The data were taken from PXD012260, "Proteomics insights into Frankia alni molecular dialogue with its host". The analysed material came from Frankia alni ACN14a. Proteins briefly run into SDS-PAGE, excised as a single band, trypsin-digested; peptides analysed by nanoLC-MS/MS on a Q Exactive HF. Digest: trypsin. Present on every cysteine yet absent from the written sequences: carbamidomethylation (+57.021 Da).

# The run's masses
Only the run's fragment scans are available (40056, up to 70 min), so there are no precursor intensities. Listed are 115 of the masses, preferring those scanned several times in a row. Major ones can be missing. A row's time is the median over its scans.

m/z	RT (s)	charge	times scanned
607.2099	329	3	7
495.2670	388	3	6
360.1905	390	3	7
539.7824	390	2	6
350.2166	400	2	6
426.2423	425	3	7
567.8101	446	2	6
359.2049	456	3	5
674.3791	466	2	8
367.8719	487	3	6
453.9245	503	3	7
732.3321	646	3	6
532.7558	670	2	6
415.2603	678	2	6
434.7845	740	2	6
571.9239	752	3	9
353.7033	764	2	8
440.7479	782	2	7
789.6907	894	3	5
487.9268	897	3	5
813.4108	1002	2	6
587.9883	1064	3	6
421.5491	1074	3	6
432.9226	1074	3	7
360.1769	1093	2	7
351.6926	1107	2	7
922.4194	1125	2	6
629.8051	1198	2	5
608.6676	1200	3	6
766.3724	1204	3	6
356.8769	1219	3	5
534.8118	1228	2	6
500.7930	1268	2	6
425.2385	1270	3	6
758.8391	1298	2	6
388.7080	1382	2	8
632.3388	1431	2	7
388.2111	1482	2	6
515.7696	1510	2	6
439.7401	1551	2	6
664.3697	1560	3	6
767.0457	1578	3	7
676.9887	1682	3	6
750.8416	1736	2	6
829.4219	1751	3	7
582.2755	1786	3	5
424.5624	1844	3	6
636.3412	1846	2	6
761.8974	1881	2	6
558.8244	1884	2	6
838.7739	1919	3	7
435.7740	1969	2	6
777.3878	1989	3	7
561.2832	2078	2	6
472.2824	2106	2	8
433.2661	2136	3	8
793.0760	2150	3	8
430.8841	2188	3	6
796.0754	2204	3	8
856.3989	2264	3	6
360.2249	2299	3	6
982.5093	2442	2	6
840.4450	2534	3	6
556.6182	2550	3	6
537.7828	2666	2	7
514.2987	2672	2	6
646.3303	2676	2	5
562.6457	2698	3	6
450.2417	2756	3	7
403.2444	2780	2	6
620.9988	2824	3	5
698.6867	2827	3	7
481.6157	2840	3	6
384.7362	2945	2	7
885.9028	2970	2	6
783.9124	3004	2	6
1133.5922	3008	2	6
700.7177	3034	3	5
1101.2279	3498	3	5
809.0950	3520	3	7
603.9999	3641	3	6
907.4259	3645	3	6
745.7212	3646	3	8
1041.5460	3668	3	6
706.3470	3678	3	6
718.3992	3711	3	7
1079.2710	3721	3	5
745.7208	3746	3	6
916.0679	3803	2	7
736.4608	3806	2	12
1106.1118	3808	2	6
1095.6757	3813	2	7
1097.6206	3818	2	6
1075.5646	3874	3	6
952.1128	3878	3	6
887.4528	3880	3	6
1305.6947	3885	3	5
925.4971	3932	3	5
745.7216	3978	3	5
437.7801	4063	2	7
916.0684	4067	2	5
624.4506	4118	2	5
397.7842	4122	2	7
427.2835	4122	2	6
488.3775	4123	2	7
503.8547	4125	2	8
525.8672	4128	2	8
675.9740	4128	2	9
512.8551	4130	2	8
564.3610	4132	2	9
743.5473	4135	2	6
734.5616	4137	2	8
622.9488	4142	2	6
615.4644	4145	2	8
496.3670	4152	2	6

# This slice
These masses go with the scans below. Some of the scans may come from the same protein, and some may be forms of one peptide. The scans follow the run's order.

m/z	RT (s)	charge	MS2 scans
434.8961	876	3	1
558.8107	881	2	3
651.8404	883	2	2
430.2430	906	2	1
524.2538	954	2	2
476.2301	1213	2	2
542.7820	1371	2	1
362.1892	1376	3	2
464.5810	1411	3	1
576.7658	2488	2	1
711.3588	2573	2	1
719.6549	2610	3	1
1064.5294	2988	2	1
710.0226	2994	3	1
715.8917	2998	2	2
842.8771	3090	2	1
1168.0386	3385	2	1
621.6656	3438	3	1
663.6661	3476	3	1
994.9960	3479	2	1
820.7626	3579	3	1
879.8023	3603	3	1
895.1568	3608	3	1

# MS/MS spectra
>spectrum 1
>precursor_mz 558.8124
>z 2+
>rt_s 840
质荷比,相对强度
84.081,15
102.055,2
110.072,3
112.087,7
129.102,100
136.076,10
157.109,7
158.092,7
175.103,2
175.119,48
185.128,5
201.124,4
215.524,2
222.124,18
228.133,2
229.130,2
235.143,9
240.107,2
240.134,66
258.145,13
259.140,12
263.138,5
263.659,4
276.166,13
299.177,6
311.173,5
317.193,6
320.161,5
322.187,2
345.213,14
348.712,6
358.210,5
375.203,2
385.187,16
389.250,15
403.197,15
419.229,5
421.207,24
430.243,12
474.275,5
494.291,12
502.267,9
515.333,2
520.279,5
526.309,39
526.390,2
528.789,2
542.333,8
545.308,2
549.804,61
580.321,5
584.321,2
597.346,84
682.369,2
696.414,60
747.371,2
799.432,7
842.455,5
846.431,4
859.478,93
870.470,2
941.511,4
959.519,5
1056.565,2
Call: EKYVAHLTR (prob. 0.99)
Fragment assignments:
859.478	y7
597.346	y5
240.134	b2-H2O
549.804	precursor-H2O^2
696.414	y6
175.119	y1
526.309	y4
421.207	b3
403.197	b3-H2O
84.081	imm. K-NH3
389.250	y3
258.145	b2
276.166	y2
494.291	y8^2
259.140	y2-NH3
430.243	y7^2
136.076	imm. Y
502.267	b4-H2O
235.143	internal-YV-CO
158.092	y1-NH3
112.087	imm. R-NH3
157.109	y1-H2O
348.712	y6^2
299.177	y5^2
263.138	internal-YV
580.321	y5-NH3
842.455	y7-NH3
520.279	b4
263.659	y4^2
110.072	imm. H
102.055	a1
322.187	internal-AHL

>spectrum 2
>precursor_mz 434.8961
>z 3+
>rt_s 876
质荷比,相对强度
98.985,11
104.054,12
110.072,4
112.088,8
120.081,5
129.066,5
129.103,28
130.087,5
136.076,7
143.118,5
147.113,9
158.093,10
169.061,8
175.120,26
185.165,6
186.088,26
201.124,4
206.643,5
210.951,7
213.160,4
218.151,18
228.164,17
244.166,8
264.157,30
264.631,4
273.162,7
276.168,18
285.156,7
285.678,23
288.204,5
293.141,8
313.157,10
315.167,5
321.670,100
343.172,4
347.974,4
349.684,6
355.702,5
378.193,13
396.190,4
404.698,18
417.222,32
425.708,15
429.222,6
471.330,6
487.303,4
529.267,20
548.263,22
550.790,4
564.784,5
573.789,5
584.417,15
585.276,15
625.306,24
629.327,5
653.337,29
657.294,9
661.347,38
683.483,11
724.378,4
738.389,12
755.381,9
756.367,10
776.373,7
Call: VRRDDLMGNAR (prob. 0.99)
Fragment assignments:
321.670	b5^2
661.347	y6
417.222	y4
264.157	b4^2
175.120	y1
186.088	internal-NA
625.306	b5-NH3
548.263	y5
529.267	b9^2
104.054	imm. M
738.389	b6-NH3
313.157	b5-NH3^2
158.093	y1-NH3
112.088	imm. R-NH3
776.373	y7
429.222	precursor-NH3^3
206.643	b3^2
564.784	b10^2
343.172	y3-NH3

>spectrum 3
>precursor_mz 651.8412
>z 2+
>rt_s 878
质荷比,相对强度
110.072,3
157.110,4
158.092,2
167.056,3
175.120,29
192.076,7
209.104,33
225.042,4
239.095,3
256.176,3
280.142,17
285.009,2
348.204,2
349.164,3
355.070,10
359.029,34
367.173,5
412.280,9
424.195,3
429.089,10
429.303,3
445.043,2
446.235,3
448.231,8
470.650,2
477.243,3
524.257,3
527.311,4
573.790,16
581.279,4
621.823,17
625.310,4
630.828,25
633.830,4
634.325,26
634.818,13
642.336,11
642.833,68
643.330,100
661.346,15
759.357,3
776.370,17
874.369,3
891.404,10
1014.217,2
Same neutral mass as scan 2, at another charge and at about the same time. Shared peaks include scan 2's y1, y6 and y7.
Call: VRRDDLMGNAR (prob. 0.98)
Fragment assignments:
643.330	precursor-NH3^2
642.833	precursor-H2O^2
175.120	y1
776.370	y7
661.346	y6
642.336	b5
891.404	y8
412.280	b3
157.110	y1-H2O
527.311	b4
625.310	b5-NH3
256.176	b2
759.357	y7-NH3
874.369	y8-NH3
524.257	y9^2
158.092	y1-NH3

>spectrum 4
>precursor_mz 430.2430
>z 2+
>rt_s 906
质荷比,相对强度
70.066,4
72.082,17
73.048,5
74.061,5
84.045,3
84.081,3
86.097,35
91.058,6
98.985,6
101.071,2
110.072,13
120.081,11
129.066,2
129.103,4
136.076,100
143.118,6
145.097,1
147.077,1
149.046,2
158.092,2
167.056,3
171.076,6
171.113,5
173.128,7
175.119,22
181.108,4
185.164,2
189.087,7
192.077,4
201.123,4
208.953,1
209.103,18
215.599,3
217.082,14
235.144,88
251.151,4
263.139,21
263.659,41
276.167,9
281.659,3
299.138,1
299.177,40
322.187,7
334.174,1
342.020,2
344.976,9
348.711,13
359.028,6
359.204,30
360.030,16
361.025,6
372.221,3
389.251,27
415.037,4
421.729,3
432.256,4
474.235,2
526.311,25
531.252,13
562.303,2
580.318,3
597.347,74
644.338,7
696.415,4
Relative to scan 1, this peptide measures about 257.14 Da lighter. Recurring here: scan 1's y2, y3, y4, y4^2, y5, y5^2, y6 and y6^2. Moved by the same mass: that scan's b4 to 263.139 (b2 here).
Call: YVAHLTR (prob. 0.99)
Fragment assignments:
136.076	imm. Y
235.144	a2
597.347	y5
263.659	y4^2
299.177	y5^2
86.097	imm. L/I
389.251	y3
526.311	y4
175.119	y1
263.139	b2
209.103	internal-AH
72.082	imm. V
110.072	imm. H
348.711	y6^2
276.167	y2
322.187	internal-AHL
143.118	internal-VA-CO
74.061	imm. T
171.113	internal-VA
181.108	internal-AH-CO
696.415	y6
251.151	internal-HL
421.729	precursor-NH3^2
580.318	y5-NH3
372.221	y3-NH3
158.092	y1-NH3
334.174	b3
Likely interfering peptide: TDIGDPSR/2 at m/z 430.71, with b2 217.082, y3 359.204, y4 474.235, y5 531.252, y6 644.338

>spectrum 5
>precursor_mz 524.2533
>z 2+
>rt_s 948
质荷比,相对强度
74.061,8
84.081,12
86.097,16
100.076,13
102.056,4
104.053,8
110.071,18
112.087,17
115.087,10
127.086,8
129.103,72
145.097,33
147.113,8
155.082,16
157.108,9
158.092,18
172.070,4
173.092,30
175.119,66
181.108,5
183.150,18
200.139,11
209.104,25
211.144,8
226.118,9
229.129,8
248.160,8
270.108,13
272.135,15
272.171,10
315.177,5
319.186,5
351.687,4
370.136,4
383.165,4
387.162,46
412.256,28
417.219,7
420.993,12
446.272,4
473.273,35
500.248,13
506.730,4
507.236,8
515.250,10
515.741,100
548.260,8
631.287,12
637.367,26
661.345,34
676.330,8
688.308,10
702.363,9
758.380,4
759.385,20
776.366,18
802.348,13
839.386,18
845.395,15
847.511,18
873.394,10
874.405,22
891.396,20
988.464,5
Against scan 2, the neutral mass is about 255.17 Da lighter. Shared peaks include that scan's y1, y4, y5, y6 and y7.
Call: RDDLMGNAR (prob. 0.99)
Fragment assignments:
515.741	precursor-NH3^2
175.119	y1
387.162	b3
661.345	y6
891.396	y8
776.366	y7
158.092	y1-NH3
112.087	imm. R-NH3
86.097	imm. L/I
845.395	a8
272.135	b2
802.348	b7
500.248	b4
631.287	b5
688.308	b6
873.394	b8
515.250	precursor-H2O^2
157.108	y1-H2O
229.129	y2-NH3
548.260	y5
104.053	imm. M
417.219	y4
370.136	b3-NH3
172.070	internal-GN

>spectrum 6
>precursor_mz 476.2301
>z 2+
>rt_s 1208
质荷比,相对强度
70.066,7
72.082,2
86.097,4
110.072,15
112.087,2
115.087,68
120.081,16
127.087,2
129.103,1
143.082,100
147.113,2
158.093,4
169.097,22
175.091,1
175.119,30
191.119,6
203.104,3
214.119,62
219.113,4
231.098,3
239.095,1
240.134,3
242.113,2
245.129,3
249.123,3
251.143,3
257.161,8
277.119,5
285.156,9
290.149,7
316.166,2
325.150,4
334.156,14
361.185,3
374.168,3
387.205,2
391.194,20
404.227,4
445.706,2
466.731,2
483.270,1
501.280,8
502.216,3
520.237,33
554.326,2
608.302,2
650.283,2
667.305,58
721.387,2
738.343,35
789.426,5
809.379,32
Call: AAAAFETDR (prob. 0.99)
Fragment assignments:
143.082	b2
115.087	a2
214.119	b3
667.305	y5
738.343	y6
520.237	y4
809.379	y7
175.119	y1
391.194	y3
120.081	imm. F
334.156	y5^2
285.156	b4
257.161	a4
290.149	y2
191.119	internal-AF-CO
277.119	internal-FE
219.113	internal-AF
325.150	y5-H2O^2
158.093	y1-NH3
374.168	y3-NH3
203.104	internal-ET-CO
231.098	internal-ET
249.123	internal-FE-CO
361.185	internal-AAAF
112.087	imm. R-NH3
650.283	y5-NH3

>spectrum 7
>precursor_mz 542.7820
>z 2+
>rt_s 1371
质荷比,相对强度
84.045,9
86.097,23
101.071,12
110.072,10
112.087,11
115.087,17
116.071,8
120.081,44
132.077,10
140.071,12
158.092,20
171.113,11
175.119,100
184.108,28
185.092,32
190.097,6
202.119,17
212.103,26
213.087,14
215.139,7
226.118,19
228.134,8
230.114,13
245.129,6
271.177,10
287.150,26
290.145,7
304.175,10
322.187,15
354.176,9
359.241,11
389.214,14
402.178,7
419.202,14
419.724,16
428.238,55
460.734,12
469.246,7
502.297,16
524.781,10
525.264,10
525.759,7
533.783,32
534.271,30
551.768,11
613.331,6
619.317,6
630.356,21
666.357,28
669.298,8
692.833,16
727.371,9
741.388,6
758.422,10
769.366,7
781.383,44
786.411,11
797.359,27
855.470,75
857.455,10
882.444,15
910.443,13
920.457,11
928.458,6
Call: FRDYSQLR (prob. 0.99)
Fragment assignments:
175.119	y1
120.081	imm. F
781.383	y6
534.271	precursor-NH3^2
666.357	y5
797.359	b6
287.150	b2-NH3
86.097	imm. L/I
158.092	y1-NH3
882.444	a7
419.202	b3
910.443	b7
101.071	imm. Q
460.734	y7-NH3^2
112.087	imm. R-NH3
920.457	y7-NH3
304.175	b2
271.177	y2-NH3
84.045	imm. Q-NH3
669.298	b5
402.178	b3-NH3
469.246	y7^2
769.366	a6

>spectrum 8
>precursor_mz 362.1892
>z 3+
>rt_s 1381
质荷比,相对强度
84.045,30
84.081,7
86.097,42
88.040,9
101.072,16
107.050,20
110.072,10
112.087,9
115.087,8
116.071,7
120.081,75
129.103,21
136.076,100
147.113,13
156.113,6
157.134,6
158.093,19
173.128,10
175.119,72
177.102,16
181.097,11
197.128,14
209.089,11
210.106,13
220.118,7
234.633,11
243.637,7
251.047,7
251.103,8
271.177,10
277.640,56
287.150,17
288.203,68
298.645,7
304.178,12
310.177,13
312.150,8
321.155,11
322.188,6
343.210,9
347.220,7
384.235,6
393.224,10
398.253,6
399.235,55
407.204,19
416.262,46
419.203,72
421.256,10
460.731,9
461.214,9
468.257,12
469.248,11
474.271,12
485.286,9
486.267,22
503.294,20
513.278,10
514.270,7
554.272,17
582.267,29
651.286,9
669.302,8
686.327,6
The same neutral mass as scan 7, at another charge and at about the same time. The peaks in common include that scan's b2, b3, b5, y1 and y7^2.
Call: FRDYSQLR (prob. 0.99)
Fragment assignments:
136.076	imm. Y
120.081	imm. F
419.203	b3
175.119	y1
288.203	y2
399.235	y3-NH3
416.262	y3
86.097	imm. L/I
84.045	imm. Q-NH3
582.267	b4
486.267	y4-NH3
503.294	y4
158.093	y1-NH3
287.150	b2-NH3
554.272	a4
101.072	imm. Q
210.106	b3^2
304.178	b2
469.248	y7^2
271.177	y2-NH3
485.286	y4-H2O
460.731	y7-NH3^2
651.286	b5-H2O
112.087	imm. R-NH3
88.040	imm. D
669.302	b5
251.103	internal-YS
243.637	y4-NH3^2
398.253	y3-H2O

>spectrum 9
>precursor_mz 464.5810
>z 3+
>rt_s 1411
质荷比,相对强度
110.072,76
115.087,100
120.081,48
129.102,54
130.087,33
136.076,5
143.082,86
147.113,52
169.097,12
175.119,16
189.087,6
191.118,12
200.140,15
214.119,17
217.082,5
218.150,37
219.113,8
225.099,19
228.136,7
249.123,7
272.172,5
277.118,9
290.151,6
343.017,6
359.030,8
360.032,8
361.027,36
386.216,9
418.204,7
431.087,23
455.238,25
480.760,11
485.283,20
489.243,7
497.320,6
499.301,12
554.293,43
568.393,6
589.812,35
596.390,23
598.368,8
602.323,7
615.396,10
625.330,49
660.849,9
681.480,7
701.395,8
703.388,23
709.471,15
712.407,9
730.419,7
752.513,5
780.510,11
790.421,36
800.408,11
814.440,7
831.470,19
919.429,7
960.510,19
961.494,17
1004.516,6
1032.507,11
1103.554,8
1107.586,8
Compared with scan 6, this peptide measures about 440.28 Da heavier. The peaks in common include scan 6's b2 and b3. Moved by the same mass: scan 6's y1 to 615.396 (y5 here), y2 to 730.419 (y6 here), y3 to 831.470 (y7 here), y4 to 960.510 (y8 here), y5 to 1107.586 (y9 here).
Call: AAAAFETDRQLAK (prob. 0.99)
Fragment assignments:
115.087	a2
143.082	b2
129.102	y1-H2O
147.113	y1
625.330	y11^2
120.081	imm. F
554.293	y9^2
218.150	y2
589.812	y10^2
130.087	y1-NH3
831.470	y7
960.510	y8
214.119	b3
200.140	y2-H2O
191.118	internal-AF-CO
480.760	y8^2
615.396	y5
712.407	y6-H2O
660.849	y12^2
277.118	internal-FE
219.113	internal-AF
598.368	y5-NH3
1107.586	y9
814.440	y7-NH3
249.123	internal-FE-CO
730.419	y6
189.087	internal-TD-CO
290.151	internal-AAF
217.082	internal-TD

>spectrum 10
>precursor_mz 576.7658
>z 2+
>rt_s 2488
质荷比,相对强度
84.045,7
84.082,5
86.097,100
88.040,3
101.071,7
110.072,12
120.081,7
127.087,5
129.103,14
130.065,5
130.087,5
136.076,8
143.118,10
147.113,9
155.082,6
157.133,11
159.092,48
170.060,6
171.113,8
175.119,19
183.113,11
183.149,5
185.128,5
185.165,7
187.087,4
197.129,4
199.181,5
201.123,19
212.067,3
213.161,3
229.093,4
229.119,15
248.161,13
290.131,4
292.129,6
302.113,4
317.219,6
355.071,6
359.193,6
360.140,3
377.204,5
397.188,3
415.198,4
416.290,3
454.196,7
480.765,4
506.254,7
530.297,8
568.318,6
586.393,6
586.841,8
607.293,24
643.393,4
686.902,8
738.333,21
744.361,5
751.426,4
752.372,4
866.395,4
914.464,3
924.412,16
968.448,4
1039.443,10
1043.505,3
Call: LDWMTEETK (prob. 0.99)
Fragment assignments:
86.097	imm. L/I
159.092	imm. W
607.293	y5
738.333	y6
201.123	a2
924.412	y7
229.119	b2
129.103	y1-H2O
248.161	y2
1039.443	y8
147.113	y1
84.045	imm. E-H2O
454.196	y7-NH3^2
359.193	y3-H2O
84.082	imm. K-NH3
377.204	y3
130.087	y1-NH3
302.113	internal-DW
415.198	b3
397.188	b3-H2O
360.140	internal-TEE
88.040	imm. D

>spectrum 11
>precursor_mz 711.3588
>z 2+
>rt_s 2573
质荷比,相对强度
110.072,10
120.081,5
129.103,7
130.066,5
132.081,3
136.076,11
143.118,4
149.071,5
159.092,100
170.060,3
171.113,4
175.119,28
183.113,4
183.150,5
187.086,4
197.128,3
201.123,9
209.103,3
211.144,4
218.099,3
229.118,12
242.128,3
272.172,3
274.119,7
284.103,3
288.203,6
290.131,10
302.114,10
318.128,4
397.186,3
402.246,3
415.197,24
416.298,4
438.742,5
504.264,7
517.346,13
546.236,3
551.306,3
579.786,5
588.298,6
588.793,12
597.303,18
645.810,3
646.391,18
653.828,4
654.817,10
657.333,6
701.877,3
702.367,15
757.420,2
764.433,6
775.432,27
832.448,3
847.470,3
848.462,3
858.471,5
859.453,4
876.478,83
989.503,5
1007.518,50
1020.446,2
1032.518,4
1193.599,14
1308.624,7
Relative to scan 10, the neutral mass is about 269.19 Da heavier. Recurring here: that scan's b2 and b3. Shifted by that mass: that scan's y1 to 416.298 (y3 here), y2 to 517.346 (y4 here), y3 to 646.391 (y5 here), y5 to 876.478 (y7 here), y6 to 1007.518 (y8 here).
Call: LDWMTEETKLR (prob. 0.99)
Fragment assignments:
159.092	imm. W
876.478	y7
1007.518	y8
175.119	y1
775.432	y6
415.197	b3
597.303	y9^2
646.391	y5
1193.599	y9
517.346	y4
588.793	y9-NH3^2
229.118	b2
654.817	y10^2
302.114	internal-DW
290.131	internal-WM-CO
201.123	a2
504.264	y8^2
274.119	internal-DW-CO
1308.624	y10
288.203	y2
588.298	y9-H2O^2
989.503	y8-H2O
858.471	y7-H2O
438.742	y7^2
416.298	y3
859.453	y7-NH3
318.128	internal-WM
397.186	b3-H2O
645.810	y10-H2O^2
546.236	b4
757.420	y6-H2O

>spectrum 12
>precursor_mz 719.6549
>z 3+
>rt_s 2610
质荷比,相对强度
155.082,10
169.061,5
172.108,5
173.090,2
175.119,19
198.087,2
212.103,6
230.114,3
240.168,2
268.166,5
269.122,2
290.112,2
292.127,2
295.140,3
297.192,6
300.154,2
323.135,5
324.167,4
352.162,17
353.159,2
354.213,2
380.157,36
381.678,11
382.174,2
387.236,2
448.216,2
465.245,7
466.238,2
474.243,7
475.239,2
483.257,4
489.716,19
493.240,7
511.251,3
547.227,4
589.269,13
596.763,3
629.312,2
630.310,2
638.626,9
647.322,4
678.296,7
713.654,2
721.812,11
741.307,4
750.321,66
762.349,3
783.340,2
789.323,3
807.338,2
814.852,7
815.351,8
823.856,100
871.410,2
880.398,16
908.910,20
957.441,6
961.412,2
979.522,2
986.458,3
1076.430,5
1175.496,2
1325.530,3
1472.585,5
Call: EGGPGLFGSYVDTDDRNSDR (prob. 0.99)
Fragment assignments:
823.856	y14^2
750.321	y13^2
380.157	b5-H2O
908.910	y16^2
489.716	y8^2
175.119	y1
880.398	y15^2
381.678	y6^2
721.812	y12^2
155.082	internal-GP
638.626	y17^3
815.351	y14-NH3^2
493.240	b6-H2O
814.852	y14-H2O^2
678.296	y11^2
212.103	internal-GGP
957.441	y17^2
268.166	internal-PGL
323.135	b4-H2O
1076.430	y9-NH3
169.061	b2-H2O
647.322	y5
483.257	a6
324.167	y5^2
547.227	y9^2
511.251	b6
762.349	y6
596.763	y10^2
629.312	y5-H2O
292.127	internal-FGS
713.654	precursor-H2O^3
269.122	internal-GGPG
1175.496	y10-NH3

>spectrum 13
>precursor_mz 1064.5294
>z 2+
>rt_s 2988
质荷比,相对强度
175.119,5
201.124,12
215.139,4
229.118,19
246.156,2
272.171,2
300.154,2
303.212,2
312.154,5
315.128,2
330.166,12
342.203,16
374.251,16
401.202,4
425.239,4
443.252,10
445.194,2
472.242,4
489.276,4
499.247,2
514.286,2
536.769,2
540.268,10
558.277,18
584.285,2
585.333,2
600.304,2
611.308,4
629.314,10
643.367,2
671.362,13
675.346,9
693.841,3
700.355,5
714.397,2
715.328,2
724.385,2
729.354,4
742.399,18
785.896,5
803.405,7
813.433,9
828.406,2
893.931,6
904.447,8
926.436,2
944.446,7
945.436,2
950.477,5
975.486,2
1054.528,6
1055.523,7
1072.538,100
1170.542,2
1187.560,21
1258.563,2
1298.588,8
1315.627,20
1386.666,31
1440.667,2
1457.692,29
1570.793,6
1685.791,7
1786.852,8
Call: DIITDLAAQDPATQGEDARK (prob. 0.99)
Fragment assignments:
1072.538	y10
1386.666	y13
1457.692	y14
1187.560	y11
1315.627	y12
229.118	b2
558.277	b5
742.399	b7
374.251	y3
342.203	b3
671.362	b6
330.166	internal-ITD
201.124	a2
540.268	b5-H2O
443.252	b4
675.346	y6
813.433	b8
1786.852	y17
904.447	y8
1298.588	y12-NH3
1055.523	precursor-H2O^2
1685.791	y16
803.405	y7
893.931	y17^2
1570.793	y15
1054.528	y10-H2O
312.154	internal-ITD-H2O
950.477	y18^2
785.896	y15^2
729.354	y14^2
489.276	y4
425.239	b4-H2O
401.202	internal-TDLA
215.139	internal-IT
693.841	y13^2
1170.542	y11-NH3
643.367	a6
724.385	b7-H2O
300.154	internal-DLA
975.486	y9
303.212	y2
536.769	y10^2
600.304	y5-H2O
315.128	internal-AQD
1440.667	y14-NH3

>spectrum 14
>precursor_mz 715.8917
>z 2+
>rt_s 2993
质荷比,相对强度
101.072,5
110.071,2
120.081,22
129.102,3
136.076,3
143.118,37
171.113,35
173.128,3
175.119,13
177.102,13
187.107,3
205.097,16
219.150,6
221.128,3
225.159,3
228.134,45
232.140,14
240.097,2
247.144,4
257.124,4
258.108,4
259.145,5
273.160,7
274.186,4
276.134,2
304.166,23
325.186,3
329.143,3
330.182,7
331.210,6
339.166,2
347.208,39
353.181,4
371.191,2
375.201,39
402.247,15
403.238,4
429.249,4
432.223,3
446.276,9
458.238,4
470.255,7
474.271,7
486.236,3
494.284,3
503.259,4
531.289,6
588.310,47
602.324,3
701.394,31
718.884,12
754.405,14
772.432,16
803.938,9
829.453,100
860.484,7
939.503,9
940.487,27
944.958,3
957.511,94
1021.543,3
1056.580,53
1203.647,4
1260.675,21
Call: AVGFVQGAIGEAVGR (prob. 0.99)
Fragment assignments:
829.453	y9
957.511	y10
1056.580	y11
588.310	y6
228.134	b3
375.201	b4
347.208	a4
143.118	a2
171.113	b2
701.394	y7
940.487	y10-NH3
304.166	internal-VGF
120.081	imm. F
1260.675	y13
205.097	internal-GF
772.432	y8
402.247	y4
232.140	y2
177.102	internal-GF-CO
175.119	y1
939.503	y10-H2O
446.276	a5
474.271	b5
470.255	y10-H2O^2
531.289	y5
331.210	y3
219.150	internal-FV-CO
101.072	imm. Q
258.108	internal-GEA
257.124	internal-QGA
247.144	internal-FV
1203.647	y12
602.324	b6
432.223	internal-GFVQ
371.191	internal-AIGE
240.097	internal-GEA-H2O

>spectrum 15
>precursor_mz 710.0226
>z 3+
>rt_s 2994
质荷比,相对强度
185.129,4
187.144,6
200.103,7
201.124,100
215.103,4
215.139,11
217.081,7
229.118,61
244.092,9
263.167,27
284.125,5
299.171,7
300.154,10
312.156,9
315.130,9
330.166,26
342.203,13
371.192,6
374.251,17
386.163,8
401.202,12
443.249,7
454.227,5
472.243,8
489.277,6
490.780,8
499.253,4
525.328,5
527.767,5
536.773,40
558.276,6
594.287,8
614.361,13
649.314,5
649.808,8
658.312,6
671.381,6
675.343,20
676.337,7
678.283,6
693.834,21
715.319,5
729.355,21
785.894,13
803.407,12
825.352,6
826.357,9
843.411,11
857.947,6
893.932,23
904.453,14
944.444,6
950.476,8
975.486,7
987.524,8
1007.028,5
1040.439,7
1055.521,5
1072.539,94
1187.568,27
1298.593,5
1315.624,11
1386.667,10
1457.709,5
The same neutral mass as scan 13, in a different charge state and at about the same time. Shared peaks include scan 13's y12, y13, y13^2, y14, y14^2, y15^2, y17^2 and y18^2.
Call: DIITDLAAQDPATQGEDARK (prob. 0.99)
Fragment assignments:
201.124	a2
1072.539	y10
229.118	b2
536.773	y10^2
1187.568	y11
330.166	internal-ITD
893.932	y17^2
729.355	y14^2
693.834	y13^2
675.343	y6
374.251	y3
904.453	y8
342.203	b3
785.894	y15^2
401.202	internal-TDLA
803.407	y7
843.411	y16^2
215.139	internal-IT
1315.624	y12
1386.667	y13
300.154	internal-DLA
312.156	internal-ITD-H2O
244.092	internal-QD
315.130	internal-AQD
594.287	y11^2
950.476	y18^2
649.808	y12-NH3^2
443.249	b4
200.103	internal-AQ
975.486	y9
217.081	internal-TD
187.144	internal-IT-CO
489.277	y4
658.312	y12^2
371.192	internal-DLAA
558.276	b5
1007.028	y19^2
527.767	y10-H2O^2
1055.521	y10-NH3
1457.709	y14
1298.593	y12-NH3
649.314	y12-H2O^2
284.125	internal-DPA
185.129	internal-LA

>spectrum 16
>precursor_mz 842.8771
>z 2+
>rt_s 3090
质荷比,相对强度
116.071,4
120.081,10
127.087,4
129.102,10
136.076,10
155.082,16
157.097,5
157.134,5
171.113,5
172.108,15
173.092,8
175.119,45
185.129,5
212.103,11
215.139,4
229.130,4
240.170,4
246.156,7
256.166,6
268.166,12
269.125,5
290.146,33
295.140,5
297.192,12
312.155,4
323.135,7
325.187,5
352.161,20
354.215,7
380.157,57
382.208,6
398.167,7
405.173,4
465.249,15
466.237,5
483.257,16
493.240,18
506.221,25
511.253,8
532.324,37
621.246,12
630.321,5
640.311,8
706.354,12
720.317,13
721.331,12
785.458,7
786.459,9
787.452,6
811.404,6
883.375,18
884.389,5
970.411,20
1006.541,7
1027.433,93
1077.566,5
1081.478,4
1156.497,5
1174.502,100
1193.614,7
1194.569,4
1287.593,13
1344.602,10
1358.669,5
Against scan 12, this peptide measures about 472.20 Da lighter. Shared peaks include that scan's b6 and y1. Moved by the same mass, divided by the ion's charge: scan 12's y6 to 290.146 (y2 here), y17^2 to 721.331 (y13^2 here).
Call: EGGPGLFGSYVDTDDR (prob. 0.99)
Fragment assignments:
1174.502	y10
1027.433	y9
380.157	b5-H2O
175.119	y1
290.146	y2
506.221	y4
970.411	y8
493.240	b6-H2O
883.375	y7
483.257	a6
155.082	internal-GP
720.317	y6
1287.593	y11
721.331	y13^2
268.166	internal-PGL
621.246	y5
212.103	internal-GGP
1344.602	y12
136.076	imm. Y
120.081	imm. F
640.311	b7-H2O
511.253	b6
323.135	b4-H2O
398.167	b5
1156.497	y10-H2O
269.125	internal-GGPG
325.187	internal-GPGL
171.113	internal-GL
127.087	internal-GP-CO
405.173	y3

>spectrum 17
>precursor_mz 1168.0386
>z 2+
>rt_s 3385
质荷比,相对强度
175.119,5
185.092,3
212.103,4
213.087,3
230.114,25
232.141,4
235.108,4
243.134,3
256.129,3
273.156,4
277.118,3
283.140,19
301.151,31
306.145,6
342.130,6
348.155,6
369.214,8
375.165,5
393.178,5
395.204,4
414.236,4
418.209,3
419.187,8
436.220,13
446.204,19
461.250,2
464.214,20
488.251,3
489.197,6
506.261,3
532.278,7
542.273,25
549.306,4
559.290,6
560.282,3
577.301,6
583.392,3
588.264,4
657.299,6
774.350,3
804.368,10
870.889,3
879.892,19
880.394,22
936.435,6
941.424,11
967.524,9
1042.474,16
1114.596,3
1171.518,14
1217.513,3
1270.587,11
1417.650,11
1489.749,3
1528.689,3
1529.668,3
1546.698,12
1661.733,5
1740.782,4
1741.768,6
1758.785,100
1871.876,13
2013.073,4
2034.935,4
Call: SAAAYLPDEFVETHFDFYGR (prob. 0.99)
Fragment assignments:
1758.785	y14
301.151	b4
542.273	y4
230.114	b3
880.394	y14^2 iso1
464.214	b5
446.204	b5-H2O
283.140	b4-H2O
879.892	y14^2
1042.474	y8
1171.518	y9
436.220	a5
1871.876	y15
1546.698	y12
1417.650	y11
941.424	y7
1270.587	y10
804.368	y6
342.130	internal-PDE
306.145	internal-AAY
559.290	b6-H2O
657.299	y5
489.197	internal-PDEF
577.301	b6
936.435	y15^2
1661.733	y13
175.119	y1
235.108	internal-AY
273.156	a4
212.103	b3-H2O
232.141	y2
1740.782	y14-H2O
2034.935	y16
395.204	y3
549.306	a6
588.264	internal-PDEFV
1528.689	y12-H2O
213.087	internal-PD
277.118	internal-EF
185.092	internal-PD-CO
1529.668	y12-NH3
870.889	y14-H2O^2

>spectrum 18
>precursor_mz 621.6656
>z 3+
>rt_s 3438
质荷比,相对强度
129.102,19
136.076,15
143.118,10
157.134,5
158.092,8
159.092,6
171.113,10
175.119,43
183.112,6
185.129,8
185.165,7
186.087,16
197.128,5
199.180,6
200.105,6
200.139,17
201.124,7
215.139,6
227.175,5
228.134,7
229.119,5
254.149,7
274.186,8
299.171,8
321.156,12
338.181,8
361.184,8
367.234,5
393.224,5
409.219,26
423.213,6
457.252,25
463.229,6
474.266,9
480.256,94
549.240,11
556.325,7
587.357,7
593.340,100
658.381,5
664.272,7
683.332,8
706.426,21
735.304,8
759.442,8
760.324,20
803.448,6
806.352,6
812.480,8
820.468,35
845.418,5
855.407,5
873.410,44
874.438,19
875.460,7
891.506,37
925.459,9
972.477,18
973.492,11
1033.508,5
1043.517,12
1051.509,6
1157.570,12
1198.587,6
Call: AKAQMDDLVANLLAAYR (prob. 0.98)
Fragment assignments:
593.340	y5
480.256	y4
873.410	b8
175.119	y1
891.506	y8
820.468	y7
409.219	y3
706.426	y6
760.324	b7
972.477	b9
200.139	b2
186.087	internal-AN
136.076	imm. Y
1157.570	b11
321.156	y2-NH3
1043.517	b10
143.118	internal-VA-CO
171.113	internal-VA
158.092	y1-NH3
338.181	y2
299.171	internal-ANL
185.129	internal-LA
201.124	internal-DL-CO
228.134	internal-NL
254.149	b3-NH3
199.180	internal-LL-CO
803.448	y7-NH3
183.112	b2-NH3
463.229	y4-NH3
157.134	internal-LA-CO
229.119	internal-DL
227.175	internal-LL
855.407	b8-H2O
845.418	a8

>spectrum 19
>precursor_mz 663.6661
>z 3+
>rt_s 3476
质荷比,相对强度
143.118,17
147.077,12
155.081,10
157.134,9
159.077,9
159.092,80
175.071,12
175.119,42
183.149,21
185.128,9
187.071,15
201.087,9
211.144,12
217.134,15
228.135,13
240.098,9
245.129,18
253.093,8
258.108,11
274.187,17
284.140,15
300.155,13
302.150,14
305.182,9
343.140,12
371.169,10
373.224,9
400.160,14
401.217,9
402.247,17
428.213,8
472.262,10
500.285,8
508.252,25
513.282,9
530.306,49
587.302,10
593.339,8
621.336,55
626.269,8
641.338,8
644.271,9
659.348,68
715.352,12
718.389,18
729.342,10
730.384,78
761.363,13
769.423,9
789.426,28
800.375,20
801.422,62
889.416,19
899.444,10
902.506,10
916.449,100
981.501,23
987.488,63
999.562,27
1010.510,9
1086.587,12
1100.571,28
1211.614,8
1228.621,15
Call: SSWGPFVQLADAAEQQVR (prob. 0.99)
Fragment assignments:
916.449	y8
159.092	imm. W
730.384	y6
659.348	y5
987.488	y9
801.422	y7
530.306	y4
175.119	y1
1100.571	y10
889.416	b8
245.129	internal-PF
402.247	y3
274.187	y2
1228.621	y11
217.134	internal-PF-CO
187.071	internal-AD
302.150	internal-GPF
400.160	b4-H2O
300.155	internal-LAD
761.363	b7
228.135	internal-VQ
175.071	b2
147.077	a2
343.140	b3-H2O
258.108	internal-EQ
899.444	y16-NH3^2
155.081	internal-GP
157.134	internal-LA-CO
240.098	internal-EQ-H2O
159.077	internal-AD-CO
513.282	y4-NH3
401.217	y7^2
185.128	internal-LA
201.087	internal-AE
641.338	y5-H2O
428.213	internal-QLAD
1211.614	y11-NH3
Likely interfering peptide: HDVGVIPWSPLAGGWLTGK/3 at m/z 664.02, with b2 253.093, y3 305.182, b5 508.252, b6 621.336, b7 718.389, y8 789.426, y9 902.506, y10 999.562

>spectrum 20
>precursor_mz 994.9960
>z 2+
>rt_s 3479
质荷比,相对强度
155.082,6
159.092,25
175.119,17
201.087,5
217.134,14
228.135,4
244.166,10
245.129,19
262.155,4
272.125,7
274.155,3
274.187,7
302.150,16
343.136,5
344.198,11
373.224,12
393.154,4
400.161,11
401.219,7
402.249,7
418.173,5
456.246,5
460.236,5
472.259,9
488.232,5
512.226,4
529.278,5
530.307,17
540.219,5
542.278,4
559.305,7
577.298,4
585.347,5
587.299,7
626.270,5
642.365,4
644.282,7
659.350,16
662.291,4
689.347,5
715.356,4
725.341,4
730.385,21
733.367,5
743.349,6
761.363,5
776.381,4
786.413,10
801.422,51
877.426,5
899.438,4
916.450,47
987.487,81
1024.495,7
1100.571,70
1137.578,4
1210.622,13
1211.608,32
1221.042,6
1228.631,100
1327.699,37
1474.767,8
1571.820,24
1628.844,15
The same neutral mass as scan 19, at another charge and at about the same time. The peaks in common include that scan's y4, y5, y6, y7, y8, y9, y10 and y11.
Call: SSWGPFVQLADAAEQQVR (prob. 0.99)
Fragment assignments:
1228.631	y11
987.487	y9
1100.571	y10
801.422	y7
916.450	y8
1327.699	y12
1211.608	y11-NH3
159.092	imm. W
1571.820	y14
730.385	y6
245.129	internal-PF
530.307	y4
175.119	y1
302.150	internal-GPF
659.350	y5
1628.844	y15
217.134	internal-PF-CO
1210.622	y11-H2O
400.161	b4-H2O
344.198	internal-PFV
786.413	y14^2
472.259	internal-PFVQ
1474.767	y13
644.282	b6-H2O
401.219	internal-GPFV
402.249	y3
274.187	y2
272.125	internal-AAE
155.082	internal-GP
743.349	b7-H2O
761.363	b7
201.087	internal-AE
733.367	a7
488.232	internal-WGPF
418.173	b4
542.278	y10-NH3^2
662.291	b6
228.135	internal-VQ

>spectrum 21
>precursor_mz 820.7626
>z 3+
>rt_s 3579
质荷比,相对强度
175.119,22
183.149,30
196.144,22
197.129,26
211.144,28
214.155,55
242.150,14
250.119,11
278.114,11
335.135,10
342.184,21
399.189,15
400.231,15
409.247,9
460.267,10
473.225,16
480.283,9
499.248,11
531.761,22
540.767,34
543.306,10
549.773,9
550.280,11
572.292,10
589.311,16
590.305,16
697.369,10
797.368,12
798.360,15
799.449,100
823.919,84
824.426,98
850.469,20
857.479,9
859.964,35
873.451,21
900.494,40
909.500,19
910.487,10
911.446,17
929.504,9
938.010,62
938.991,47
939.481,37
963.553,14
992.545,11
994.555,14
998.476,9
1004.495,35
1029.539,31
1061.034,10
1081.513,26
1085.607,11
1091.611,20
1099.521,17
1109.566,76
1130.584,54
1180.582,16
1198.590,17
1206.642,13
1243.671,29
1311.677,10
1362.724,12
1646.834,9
Call: QPSFFAHLSTVLTETPIEVWR as its M+2 isotope (prob. 0.60); or Q(+0.98)PSFFAHLSTVLTETPIEVWR as its M+1 isotope (prob. 0.30)
Fragment assignments, assuming the first:
799.449	y6
1130.584	y9
900.494	y7
1029.539	y8
1243.671	y10
175.119	y1
1198.590	b11-NH3
1099.521	b10-NH3
911.446	b8-NH3
589.311	y4
399.189	b7-H2O^2
798.360	b7-NH3
400.231	y6^2
797.368	b7-H2O
550.280	b10-H2O^2 iso1
499.248	b9-H2O^2
460.267	y3
1311.677	b12-NH3
549.773	b10-H2O^2
998.476	b9-NH3

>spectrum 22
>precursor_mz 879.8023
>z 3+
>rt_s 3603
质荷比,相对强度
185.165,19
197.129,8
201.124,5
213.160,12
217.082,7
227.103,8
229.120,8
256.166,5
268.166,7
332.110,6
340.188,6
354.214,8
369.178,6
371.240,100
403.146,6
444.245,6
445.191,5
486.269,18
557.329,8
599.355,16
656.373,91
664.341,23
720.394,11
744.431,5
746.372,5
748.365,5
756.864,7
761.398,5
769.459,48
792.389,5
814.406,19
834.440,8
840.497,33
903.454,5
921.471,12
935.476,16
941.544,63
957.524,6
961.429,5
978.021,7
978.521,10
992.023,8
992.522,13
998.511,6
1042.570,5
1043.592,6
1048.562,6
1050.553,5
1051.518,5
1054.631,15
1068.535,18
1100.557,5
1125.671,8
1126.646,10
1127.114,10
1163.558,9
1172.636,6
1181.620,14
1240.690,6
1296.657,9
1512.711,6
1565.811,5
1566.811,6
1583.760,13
Call: KISDLYNSFLDTDAITALGLDPVR (prob. 0.90)
Fragment assignments:
371.240	y3
656.373	y6
941.544	y9
769.459	y7
840.497	y8
1068.535	b9
486.269	y4
599.355	y5
1054.631	y10
1181.620	b10
1583.760	b14
921.471	b8
720.394	b6
1296.657	b11
834.440	b7
354.214	y3-NH3
1125.671	y11
557.329	b5
229.120	internal-DL
197.129	internal-PV
217.082	internal-DT
756.864	b13^2
1240.690	y12
1512.711	b13
403.146	internal-DTDA
444.245	b4
332.110	internal-DTD
201.124	internal-IS
748.365	b13-NH3^2
445.191	internal-LDTD
903.454	b8-H2O
792.389	b14^2
1051.518	b9-NH3

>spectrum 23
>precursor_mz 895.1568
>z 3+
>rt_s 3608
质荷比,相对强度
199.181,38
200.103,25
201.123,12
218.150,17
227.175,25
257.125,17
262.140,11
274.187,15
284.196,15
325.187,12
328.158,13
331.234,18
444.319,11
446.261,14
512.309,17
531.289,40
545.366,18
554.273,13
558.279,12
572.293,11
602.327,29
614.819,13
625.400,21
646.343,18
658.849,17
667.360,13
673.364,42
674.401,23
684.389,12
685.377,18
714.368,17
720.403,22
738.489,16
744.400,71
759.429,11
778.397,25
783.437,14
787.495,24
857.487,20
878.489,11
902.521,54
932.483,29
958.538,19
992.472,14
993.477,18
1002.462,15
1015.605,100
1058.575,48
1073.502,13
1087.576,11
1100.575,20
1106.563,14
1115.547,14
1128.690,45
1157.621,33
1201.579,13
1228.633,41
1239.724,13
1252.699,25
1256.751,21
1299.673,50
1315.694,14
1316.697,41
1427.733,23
Call: LLGLGEHPDPAGAAQQILDLETLLAK (prob. 0.99)
Fragment assignments:
1015.605	y9
902.521	y8
1299.673	b14
1128.690	y10
1228.633	b13
199.181	a2
932.483	b9
200.103	internal-AQ
227.175	b2
778.397	b16^2
787.495	y7
1427.733	b15
720.403	b7
1256.751	y11
1100.575	b11
331.234	y3
545.366	y5
218.150	y2
257.125	internal-QQ
714.368	b15^2
284.196	b3
1239.724	y11-NH3
614.819	b13^2
201.123	y2-NH3
684.389	y12-NH3^2
444.319	y4

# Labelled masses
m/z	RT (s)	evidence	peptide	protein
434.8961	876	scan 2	VRRDDLMGNAR	Zinc metalloendopeptidase (Q0RIC1)
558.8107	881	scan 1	EKYVAHLTR	Zinc metalloendopeptidase (Q0RIC1)
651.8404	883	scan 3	VRRDDLMGNAR	Zinc metalloendopeptidase (Q0RIC1)
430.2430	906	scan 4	YVAHLTR	Zinc metalloendopeptidase (Q0RIC1)
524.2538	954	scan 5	RDDLMGNAR	Zinc metalloendopeptidase (Q0RIC1)
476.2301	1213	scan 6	AAAAFETDR	Zinc metalloendopeptidase (Q0RIC1)
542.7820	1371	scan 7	FRDYSQLR	Zinc metalloendopeptidase (Q0RIC1)
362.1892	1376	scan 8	FRDYSQLR	Zinc metalloendopeptidase (Q0RIC1)
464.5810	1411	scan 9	AAAAFETDRQLAK	Zinc metalloendopeptidase (Q0RIC1)
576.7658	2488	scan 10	LDWMTEETK	Zinc metalloendopeptidase (Q0RIC1)
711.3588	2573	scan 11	LDWMTEETKLR	Zinc metalloendopeptidase (Q0RIC1)
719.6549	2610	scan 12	EGGPGLFGSYVDTDDRNSDR	Zinc metalloendopeptidase (Q0RIC1)
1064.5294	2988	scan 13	DIITDLAAQDPATQGEDARK	Zinc metalloendopeptidase (Q0RIC1)
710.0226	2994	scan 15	DIITDLAAQDPATQGEDARK	Zinc metalloendopeptidase (Q0RIC1)
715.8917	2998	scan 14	AVGFVQGAIGEAVGR	Zinc metalloendopeptidase (Q0RIC1)
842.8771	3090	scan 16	EGGPGLFGSYVDTDDR	Zinc metalloendopeptidase (Q0RIC1)
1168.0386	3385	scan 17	SAAAYLPDEFVETHFDFYGR	Zinc metalloendopeptidase (Q0RIC1)
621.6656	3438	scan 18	AKAQMDDLVANLLAAYR	Zinc metalloendopeptidase (Q0RIC1)
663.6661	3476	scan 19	SSWGPFVQLADAAEQQVR	Zinc metalloendopeptidase (Q0RIC1)
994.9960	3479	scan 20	SSWGPFVQLADAAEQQVR	Zinc metalloendopeptidase (Q0RIC1)
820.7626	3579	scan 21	QPSFFAHLSTVLTETPIEVWR as its M+2 isotope (uncertain)	Zinc metalloendopeptidase (Q0RIC1)
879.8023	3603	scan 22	KISDLYNSFLDTDAITALGLDPVR	Zinc metalloendopeptidase (Q0RIC1)
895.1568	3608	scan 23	LLGLGEHPDPAGAAQQILDLETLLAK	Zinc metalloendopeptidase (Q0RIC1)

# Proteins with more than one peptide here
- Scans 1, 2, 3, 4, 5, 6, 7, 8, 9, 10, 11, 12, 13, 14, 15, 16, 17, 18, 19, 20, 21, 22 and 23: 19 peptides of Zinc metalloendopeptidase (FRAAL4107, Q0RIC1). These scans cover residues 63-123, 148-167, 195-229, 286-306, 316-335, 350-364, 375-391, 397-407 and 425-456 of its 674 residues.